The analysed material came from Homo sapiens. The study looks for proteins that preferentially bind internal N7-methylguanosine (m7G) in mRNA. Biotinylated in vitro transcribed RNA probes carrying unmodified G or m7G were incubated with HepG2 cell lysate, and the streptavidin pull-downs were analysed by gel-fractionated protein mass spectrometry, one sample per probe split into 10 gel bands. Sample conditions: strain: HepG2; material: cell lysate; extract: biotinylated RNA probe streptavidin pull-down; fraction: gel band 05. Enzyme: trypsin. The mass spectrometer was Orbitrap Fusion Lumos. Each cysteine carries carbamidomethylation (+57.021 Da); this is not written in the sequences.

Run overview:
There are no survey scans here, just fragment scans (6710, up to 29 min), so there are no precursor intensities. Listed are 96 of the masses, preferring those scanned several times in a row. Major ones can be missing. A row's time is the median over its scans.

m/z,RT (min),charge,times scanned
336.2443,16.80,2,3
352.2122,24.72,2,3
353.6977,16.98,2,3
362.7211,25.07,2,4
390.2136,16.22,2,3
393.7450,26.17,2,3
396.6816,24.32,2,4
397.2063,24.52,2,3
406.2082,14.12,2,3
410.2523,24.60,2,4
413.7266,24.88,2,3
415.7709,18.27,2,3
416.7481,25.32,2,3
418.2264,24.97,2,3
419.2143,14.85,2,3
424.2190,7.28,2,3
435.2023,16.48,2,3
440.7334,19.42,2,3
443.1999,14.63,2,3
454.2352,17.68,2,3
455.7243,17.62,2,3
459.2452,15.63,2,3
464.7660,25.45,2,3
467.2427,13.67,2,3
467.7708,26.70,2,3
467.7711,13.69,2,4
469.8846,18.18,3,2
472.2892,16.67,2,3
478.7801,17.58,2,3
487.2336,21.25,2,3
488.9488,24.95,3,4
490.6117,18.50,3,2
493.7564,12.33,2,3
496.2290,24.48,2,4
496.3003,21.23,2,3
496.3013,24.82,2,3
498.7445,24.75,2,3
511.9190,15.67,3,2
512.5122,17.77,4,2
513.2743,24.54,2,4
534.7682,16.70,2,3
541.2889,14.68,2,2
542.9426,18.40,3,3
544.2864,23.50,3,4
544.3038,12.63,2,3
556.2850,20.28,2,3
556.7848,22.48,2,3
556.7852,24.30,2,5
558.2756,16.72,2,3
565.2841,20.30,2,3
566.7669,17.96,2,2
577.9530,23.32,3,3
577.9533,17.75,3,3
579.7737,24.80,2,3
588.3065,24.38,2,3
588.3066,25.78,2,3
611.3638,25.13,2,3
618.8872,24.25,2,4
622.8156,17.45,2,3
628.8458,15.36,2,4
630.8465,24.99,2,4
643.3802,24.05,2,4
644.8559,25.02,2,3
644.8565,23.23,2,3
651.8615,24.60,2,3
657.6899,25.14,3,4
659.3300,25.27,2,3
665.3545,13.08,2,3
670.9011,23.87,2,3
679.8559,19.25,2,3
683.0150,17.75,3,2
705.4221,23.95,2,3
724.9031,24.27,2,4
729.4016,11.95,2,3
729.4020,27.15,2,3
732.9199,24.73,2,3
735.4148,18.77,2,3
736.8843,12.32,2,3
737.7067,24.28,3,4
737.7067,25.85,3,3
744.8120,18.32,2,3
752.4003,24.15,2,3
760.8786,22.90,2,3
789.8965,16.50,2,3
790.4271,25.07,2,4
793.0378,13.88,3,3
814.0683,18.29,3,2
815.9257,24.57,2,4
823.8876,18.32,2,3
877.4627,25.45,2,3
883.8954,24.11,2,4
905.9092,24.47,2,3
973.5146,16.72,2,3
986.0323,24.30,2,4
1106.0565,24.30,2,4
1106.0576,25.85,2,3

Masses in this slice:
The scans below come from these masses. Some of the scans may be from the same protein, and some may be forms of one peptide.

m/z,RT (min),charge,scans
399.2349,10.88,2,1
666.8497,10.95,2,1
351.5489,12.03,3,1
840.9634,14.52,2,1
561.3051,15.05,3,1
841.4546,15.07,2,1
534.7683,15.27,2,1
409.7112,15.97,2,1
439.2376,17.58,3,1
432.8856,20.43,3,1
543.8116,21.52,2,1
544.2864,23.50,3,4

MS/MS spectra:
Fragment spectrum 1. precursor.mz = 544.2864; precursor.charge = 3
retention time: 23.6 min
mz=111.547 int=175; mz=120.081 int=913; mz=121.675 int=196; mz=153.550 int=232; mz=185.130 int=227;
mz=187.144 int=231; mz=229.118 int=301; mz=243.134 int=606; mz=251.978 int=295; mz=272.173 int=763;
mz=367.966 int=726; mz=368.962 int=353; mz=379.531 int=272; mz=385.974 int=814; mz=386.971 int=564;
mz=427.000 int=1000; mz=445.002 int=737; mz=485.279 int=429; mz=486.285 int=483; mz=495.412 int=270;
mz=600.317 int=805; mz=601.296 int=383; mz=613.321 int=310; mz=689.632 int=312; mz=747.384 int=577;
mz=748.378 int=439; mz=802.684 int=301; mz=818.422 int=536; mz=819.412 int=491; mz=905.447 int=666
Peak annotations: 120.081 is Imm-F; 243.134 is b2; 272.173 is y2; 485.279 is y4; 600.317 is y5; 613.321 is b5; 747.384 is y6; 818.422 is y7; 905.447 is y8
Best match: ELLEQISAFDNVPR (0.99)
Protein: Cell growth-regulating nucleolar protein (LYAR, Q9NX58)

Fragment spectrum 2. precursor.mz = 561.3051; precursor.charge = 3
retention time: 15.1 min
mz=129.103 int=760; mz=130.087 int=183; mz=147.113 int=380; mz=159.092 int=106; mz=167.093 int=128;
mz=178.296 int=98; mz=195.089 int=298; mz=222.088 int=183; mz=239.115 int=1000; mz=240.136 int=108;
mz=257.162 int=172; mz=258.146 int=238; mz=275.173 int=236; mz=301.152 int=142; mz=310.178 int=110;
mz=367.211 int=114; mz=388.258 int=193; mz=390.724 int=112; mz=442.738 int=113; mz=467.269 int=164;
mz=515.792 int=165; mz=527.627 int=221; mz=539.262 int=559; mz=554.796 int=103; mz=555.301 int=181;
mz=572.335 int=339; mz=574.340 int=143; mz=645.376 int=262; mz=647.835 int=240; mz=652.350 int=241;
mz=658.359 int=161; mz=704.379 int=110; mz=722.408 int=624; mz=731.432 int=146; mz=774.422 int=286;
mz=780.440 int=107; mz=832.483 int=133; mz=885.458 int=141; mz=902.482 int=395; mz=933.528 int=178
Peak annotations: 129.103 is y1-H2O; 130.087 is y1-NH3; 147.113 is y1; 159.092 is Imm-W; 239.115 is b2; 257.162 is y2-H2O; 258.146 is y2-NH3; 275.173 is y2; 301.152 is int. KGD; 367.211 is b3; 388.258 is y3; 390.724 is b7++; 515.792 is y8++; 527.627 is y13+++; 539.262 is b5; 554.796 is b10++; 555.301 is parent-H2O+++; 572.335 is y9++; 574.340 is y4; 645.376 is y5; 647.835 is b11++; 652.350 is b6; 658.359 is y11++; 704.379 is b12++; 722.408 is y12++; 774.422 is y6; 780.440 is b7; 885.458 is y7-NH3; 902.482 is y7
Best match: THKGDIKQQ[Deamidated]AWIQK (0.98)
Protein: Cell growth-regulating nucleolar protein (LYAR, Q9NX58)

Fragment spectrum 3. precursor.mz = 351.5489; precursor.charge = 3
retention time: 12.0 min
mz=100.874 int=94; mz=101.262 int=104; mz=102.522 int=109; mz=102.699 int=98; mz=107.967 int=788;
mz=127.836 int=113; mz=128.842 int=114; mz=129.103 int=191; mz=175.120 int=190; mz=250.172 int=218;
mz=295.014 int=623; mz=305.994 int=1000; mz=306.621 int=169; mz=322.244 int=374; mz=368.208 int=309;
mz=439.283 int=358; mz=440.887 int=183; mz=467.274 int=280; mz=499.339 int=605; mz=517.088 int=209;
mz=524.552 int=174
Peak annotations: 175.120 is y1; 250.172 is y4++; 368.208 is b3; 467.274 is b4; 499.339 is y4
Best match: RPNVSPKVR (0.99)
Protein: Cell growth-regulating nucleolar protein (LYAR, Q9NX58)

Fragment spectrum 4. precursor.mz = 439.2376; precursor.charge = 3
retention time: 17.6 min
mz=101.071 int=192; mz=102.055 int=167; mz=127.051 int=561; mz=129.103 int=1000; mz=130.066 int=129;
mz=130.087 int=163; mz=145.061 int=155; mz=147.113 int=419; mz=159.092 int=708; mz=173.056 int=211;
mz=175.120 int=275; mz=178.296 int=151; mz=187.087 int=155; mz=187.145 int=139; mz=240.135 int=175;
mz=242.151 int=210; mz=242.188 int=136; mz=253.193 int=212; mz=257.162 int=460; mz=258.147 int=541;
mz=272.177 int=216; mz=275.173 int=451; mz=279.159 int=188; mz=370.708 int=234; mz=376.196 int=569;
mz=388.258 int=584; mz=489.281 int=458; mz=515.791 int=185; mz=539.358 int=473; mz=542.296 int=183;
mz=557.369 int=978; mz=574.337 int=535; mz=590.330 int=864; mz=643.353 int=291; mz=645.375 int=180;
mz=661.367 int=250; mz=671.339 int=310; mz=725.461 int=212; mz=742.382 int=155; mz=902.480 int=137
Compared with scan 2, this peptide measures about 366.20 Da lighter. The peaks in common include scan 2's y1, y2, y3, y4, y5, y7 and y8++. Shifted by that mass: that scan's b5 to 173.056 (b2 here).
Peak annotations: 101.071 is Imm-Q; 129.103 is y1-H2O; 130.087 is y1-NH3; 145.061 is a2; 147.113 is y1; 159.092 is Imm-W; 173.056 is b2; 257.162 is y2-H2O; 258.147 is a3; 275.173 is y2; 279.159 is y4-NH3++; 388.258 is y3; 515.791 is y8++; 542.296 is b5; 574.337 is y4; 645.375 is y5; 671.339 is b6; 742.382 is b7; 902.480 is y7
Best match: GDIKQQ[Deamidated]AWIQK (0.80); else GDIKQ[Deamidated]QAWIQK (0.15)
Localization is not certain.
Protein: Cell growth-regulating nucleolar protein (LYAR, Q9NX58)

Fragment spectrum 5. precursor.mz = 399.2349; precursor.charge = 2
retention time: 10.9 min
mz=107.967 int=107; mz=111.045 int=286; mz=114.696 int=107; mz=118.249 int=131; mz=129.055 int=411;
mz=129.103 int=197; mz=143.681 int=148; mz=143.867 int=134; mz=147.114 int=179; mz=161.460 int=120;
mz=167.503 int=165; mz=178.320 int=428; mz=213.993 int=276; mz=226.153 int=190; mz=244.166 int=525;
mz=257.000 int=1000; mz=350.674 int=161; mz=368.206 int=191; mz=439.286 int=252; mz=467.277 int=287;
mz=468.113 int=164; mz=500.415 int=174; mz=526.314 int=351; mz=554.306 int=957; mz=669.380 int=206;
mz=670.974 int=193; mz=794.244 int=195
Against scan 3, the neutral mass is about 255.17 Da lighter. Shared peaks include that scan's b3 and b4. Shifted by that mass: scan 3's y4 to 244.166 (y2 here).
Peak annotations: 129.103 is y1-H2O; 147.114 is y1; 244.166 is y2; 368.206 is b3; 467.277 is b4; 526.314 is a5; 554.306 is b5
Best match: RPNVSPK (0.95)
Protein: Cell growth-regulating nucleolar protein (LYAR, Q9NX58)

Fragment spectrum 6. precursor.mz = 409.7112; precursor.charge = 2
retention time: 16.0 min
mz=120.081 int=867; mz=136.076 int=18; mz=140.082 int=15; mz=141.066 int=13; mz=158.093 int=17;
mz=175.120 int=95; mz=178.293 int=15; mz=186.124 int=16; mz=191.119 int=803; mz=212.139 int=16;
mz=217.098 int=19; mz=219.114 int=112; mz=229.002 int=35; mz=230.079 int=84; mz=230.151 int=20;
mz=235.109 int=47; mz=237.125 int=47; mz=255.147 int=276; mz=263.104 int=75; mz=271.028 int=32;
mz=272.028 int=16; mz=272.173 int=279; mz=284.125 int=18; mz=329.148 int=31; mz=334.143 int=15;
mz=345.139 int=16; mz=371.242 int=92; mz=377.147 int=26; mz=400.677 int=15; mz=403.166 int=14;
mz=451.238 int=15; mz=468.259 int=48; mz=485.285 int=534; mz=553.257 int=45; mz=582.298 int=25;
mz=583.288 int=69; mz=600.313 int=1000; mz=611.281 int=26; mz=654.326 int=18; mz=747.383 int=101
Against scan 1, the neutral mass is about 812.43 Da lighter. Shared peaks include that scan's y2, y4, y5 and y6.
Peak annotations: 120.081 is Imm-F; 158.093 is y1-NH3; 175.120 is y1; 191.119 is a2; 219.114 is b2; 230.079 is int. DN; 235.109 is int. FD-CO; 255.147 is y2-NH3; 263.104 is int. FD; 272.173 is y2; 329.148 is int. DNV; 334.143 is b3; 371.242 is y3; 377.147 is int. FDN; 468.259 is y4-NH3; 485.285 is y4; 582.298 is y5-H2O; 583.288 is y5-NH3; 600.313 is y5; 747.383 is y6
Best match: AFDNVPR (0.99)
Protein: Cell growth-regulating nucleolar protein (LYAR, Q9NX58)

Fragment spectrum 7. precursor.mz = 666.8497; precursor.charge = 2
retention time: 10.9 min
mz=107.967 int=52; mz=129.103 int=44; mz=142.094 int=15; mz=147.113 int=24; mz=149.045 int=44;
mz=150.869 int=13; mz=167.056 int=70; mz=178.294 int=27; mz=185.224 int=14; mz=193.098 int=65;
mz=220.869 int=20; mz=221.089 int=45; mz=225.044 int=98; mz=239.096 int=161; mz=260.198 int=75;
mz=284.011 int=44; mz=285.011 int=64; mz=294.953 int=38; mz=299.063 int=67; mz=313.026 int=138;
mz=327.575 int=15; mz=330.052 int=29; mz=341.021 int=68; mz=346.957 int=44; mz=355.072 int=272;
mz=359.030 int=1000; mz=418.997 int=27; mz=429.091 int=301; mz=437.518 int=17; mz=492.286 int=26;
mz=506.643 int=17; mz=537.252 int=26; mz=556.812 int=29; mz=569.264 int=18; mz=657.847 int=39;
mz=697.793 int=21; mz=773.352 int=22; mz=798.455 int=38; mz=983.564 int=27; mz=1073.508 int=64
Peak annotations: 129.103 is y1-H2O; 147.113 is y1; 193.098 is a2; 221.089 is b2; 260.198 is y2; 492.286 is y9++; 537.252 is b10++; 556.812 is y10++; 657.847 is parent-H2O++; 773.352 is b7; 798.455 is y7; 983.564 is y9; 1073.508 is b10
Best match: GYEGKTHKGDIK (0.90)
Protein: Cell growth-regulating nucleolar protein (LYAR, Q9NX58)

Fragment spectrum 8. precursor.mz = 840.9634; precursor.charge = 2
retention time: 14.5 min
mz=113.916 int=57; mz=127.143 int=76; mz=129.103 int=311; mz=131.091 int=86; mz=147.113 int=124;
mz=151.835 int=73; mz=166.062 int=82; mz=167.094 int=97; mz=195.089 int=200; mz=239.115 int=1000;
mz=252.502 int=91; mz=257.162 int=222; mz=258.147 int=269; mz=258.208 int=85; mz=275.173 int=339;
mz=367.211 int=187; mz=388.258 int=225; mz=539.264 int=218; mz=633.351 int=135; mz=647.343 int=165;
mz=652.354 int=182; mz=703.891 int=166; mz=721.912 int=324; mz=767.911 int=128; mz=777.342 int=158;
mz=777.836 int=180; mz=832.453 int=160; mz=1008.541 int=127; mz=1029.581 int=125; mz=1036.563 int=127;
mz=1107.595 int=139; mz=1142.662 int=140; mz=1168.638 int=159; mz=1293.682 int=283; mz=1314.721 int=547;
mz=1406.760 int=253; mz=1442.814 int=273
Against scan 2, this peptide measures about 0.98 Da lighter. The peaks in common include that scan's b2, b3, b5, b6, y1, y2 and y3. Shifted by that mass, divided by the ion's charge: that scan's b11++ to 647.343, b12++ to 703.891, y12++ to 721.912.
Peak annotations: 129.103 is y1-H2O; 147.113 is y1; 239.115 is b2; 257.162 is y2-H2O; 258.147 is y2-NH3; 275.173 is y2; 367.211 is b3; 388.258 is y3; 539.264 is b5; 647.343 is b11++; 652.354 is b6; 703.891 is b12++; 721.912 is y12++; 767.911 is b13++; 832.453 is parent-NH3++; 1029.581 is y8; 1036.563 is b9; 1107.595 is b10; 1142.662 is y9; 1293.682 is b11; 1314.721 is y11; 1406.760 is b12; 1442.814 is y12
Best match: THKGDIKQQAWIQK (0.99)
Protein: Cell growth-regulating nucleolar protein (LYAR, Q9NX58)

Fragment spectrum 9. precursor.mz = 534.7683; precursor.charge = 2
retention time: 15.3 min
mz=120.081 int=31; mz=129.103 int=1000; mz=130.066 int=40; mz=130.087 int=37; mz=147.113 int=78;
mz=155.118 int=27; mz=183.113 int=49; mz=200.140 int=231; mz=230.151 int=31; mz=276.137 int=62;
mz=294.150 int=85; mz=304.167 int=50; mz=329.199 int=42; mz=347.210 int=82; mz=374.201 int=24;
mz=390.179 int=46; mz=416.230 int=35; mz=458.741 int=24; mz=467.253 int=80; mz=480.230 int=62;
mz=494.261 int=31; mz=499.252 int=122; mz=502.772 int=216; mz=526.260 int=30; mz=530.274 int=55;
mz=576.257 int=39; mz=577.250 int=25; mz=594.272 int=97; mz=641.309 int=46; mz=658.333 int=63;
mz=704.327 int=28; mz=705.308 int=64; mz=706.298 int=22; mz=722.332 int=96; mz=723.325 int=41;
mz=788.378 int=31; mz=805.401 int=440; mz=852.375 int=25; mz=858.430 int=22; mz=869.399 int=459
Peak annotations: 120.081 is Imm-F; 129.103 is y1-H2O; 130.087 is y1-NH3; 147.113 is y1; 183.113 is b2-NH3; 200.140 is b2; 230.151 is y2-CH4SO; 276.137 is y2-H2O; 294.150 is y2; 329.199 is b3-H2O; 347.210 is b3; 390.179 is int. FQN; 416.230 is y3-CH4SO; 467.253 is y7-CH4SO++; 480.230 is y3; 499.252 is y7++; 502.772 is parent-CH4SO++; 526.260 is parent-NH3++; 530.274 is y4-CH4SO; 576.257 is int. FQNW; 577.250 is y4-NH3; 594.272 is y4; 658.333 is y5-CH4SO; 705.308 is y5-NH3; 722.332 is y5; 805.401 is y6-CH4SO; 852.375 is y6-NH3; 858.430 is b7-CH4SO; 869.399 is y6
Best match: AKFQNWM[Oxidation]K (0.99)
Protein: Cell growth-regulating nucleolar protein (LYAR, Q9NX58)

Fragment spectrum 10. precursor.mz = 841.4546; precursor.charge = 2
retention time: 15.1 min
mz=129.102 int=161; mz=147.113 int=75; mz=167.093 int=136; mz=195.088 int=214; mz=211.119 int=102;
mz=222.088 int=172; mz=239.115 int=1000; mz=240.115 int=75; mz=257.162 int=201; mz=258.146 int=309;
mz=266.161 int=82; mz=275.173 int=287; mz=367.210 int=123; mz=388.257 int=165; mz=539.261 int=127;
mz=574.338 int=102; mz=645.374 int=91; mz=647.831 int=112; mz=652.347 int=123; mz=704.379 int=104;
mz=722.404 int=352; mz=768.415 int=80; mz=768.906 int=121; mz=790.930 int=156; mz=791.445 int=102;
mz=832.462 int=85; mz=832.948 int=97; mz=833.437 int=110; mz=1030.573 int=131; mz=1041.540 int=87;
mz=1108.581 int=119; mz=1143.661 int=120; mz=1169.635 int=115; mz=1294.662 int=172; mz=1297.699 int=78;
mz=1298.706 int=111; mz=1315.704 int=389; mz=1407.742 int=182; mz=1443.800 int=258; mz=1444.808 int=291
The same neutral mass as scan 2, at another charge and at about the same time. The peaks in common include scan 2's b11++, b12++, y1, y2, y3, y4, y5 and y12++.
Peak annotations: 129.102 is y1-H2O; 147.113 is y1; 211.119 is a2; 239.115 is b2; 240.115 is b2 isotope; 257.162 is y2-H2O; 258.146 is y2-NH3; 266.161 is int. HK; 275.173 is y2; 367.210 is b3; 388.257 is y3; 539.261 is b5; 574.338 is y4; 645.374 is y5; 647.831 is b11++; 652.347 is b6; 704.379 is b12++; 722.404 is y12++; 768.415 is b13++; 790.930 is y13++; 832.462 is parent-H2O++; 832.948 is parent-NH3++; 1030.573 is y8; 1108.581 is b10; 1143.661 is y9; 1294.662 is b11; 1297.699 is y11-H2O; 1298.706 is y11-H2O isotope; 1315.704 is y11; 1407.742 is b12; 1443.800 is y12; 1444.808 is y12 isotope
Best match: THKGDIKQQ[Deamidated]AWIQK (0.55); else THKGDIKQ[Deamidated]QAWIQK (0.45)
Localization is not certain.
Protein: Cell growth-regulating nucleolar protein (LYAR, Q9NX58)

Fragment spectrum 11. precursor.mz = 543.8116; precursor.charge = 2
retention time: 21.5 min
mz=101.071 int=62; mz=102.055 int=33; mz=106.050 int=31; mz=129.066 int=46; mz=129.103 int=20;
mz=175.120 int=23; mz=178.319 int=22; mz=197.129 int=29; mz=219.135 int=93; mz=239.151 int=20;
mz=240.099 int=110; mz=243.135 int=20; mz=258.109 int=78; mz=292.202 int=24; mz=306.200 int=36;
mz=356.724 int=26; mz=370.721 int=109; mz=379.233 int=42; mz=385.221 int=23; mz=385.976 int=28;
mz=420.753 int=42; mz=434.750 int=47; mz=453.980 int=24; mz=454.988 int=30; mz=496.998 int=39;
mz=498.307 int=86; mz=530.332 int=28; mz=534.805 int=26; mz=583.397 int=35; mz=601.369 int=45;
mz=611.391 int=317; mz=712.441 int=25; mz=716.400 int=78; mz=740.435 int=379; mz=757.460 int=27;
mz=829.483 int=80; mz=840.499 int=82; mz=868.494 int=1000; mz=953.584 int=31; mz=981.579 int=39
Peak annotations: 101.071 is Imm-Q; 102.055 is Imm-E; 106.050 is y1; 219.135 is y2; 239.151 is b2-NH3; 240.099 is int. EQ-H2O; 243.135 is int. EL; 258.109 is int. EQ; 306.200 is b5++; 370.721 is b6++; 385.221 is b3; 434.750 is b7++; 498.307 is b4; 534.805 is parent-H2O++; 583.397 is a5; 611.391 is b5; 712.441 is a6; 740.435 is b6; 840.499 is a7; 868.494 is b7; 953.584 is a8; 981.579 is b8
Best match: VRELLEQIS (0.99)
Protein: Cell growth-regulating nucleolar protein (LYAR, Q9NX58)

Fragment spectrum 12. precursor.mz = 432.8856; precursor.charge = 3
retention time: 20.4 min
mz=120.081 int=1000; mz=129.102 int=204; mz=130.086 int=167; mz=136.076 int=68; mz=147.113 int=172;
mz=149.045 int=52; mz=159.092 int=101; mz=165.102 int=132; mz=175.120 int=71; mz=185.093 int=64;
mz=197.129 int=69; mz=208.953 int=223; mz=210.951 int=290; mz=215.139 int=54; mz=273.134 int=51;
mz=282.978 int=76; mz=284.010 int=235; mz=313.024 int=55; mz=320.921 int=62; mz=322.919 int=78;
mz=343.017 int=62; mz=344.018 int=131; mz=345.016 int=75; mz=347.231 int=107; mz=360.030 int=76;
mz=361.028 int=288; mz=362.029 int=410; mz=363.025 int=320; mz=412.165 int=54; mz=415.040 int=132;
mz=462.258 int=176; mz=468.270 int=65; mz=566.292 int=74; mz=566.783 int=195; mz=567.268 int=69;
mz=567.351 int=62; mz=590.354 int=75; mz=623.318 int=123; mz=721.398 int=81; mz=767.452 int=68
Peak annotations: 120.081 is Imm-F; 129.102 is y1-H2O; 130.086 is y1-NH3; 147.113 is y1; 159.092 is Imm-W; 347.231 is y3; 462.258 is y4; 566.292 is y9-H2O++; 566.783 is y9-NH3++; 567.268 is b9-NH3++; 590.354 is y5; 721.398 is y6
Best match: FQNWMKN[Deamidated]SLK (0.99)
Protein: Cell growth-regulating nucleolar protein (LYAR, Q9NX58)

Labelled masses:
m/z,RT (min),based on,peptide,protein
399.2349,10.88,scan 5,RPNVSPK,LYAR
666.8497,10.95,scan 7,GYEGKTHKGDIK,LYAR
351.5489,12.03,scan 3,RPNVSPKVR,LYAR
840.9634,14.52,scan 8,THKGDIKQQAWIQK,LYAR
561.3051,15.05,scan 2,THKGDIKQQ[Deamidated]AWIQK,LYAR
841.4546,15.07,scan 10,THKGDIKQQ[Deamidated]AWIQK (site uncertain),LYAR
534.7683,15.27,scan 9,AKFQNWM[Oxidation]K,LYAR
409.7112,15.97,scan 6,AFDNVPR,LYAR
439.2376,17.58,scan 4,GDIKQQ[Deamidated]AWIQK (site uncertain),LYAR
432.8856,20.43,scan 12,FQNWMKN[Deamidated]SLK,LYAR
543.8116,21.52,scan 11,VRELLEQIS,LYAR
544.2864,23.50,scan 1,ELLEQISAFDNVPR,LYAR

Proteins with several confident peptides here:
- Scans 1, 2, 3, 4, 5, 6, 7, 8, 9, 10, 11 and 12: 10 peptides of Cell growth-regulating nucleolar protein (LYAR, Q9NX58). These scans cover residues 62-80, 87-109 and 112-123 of its 379 residues.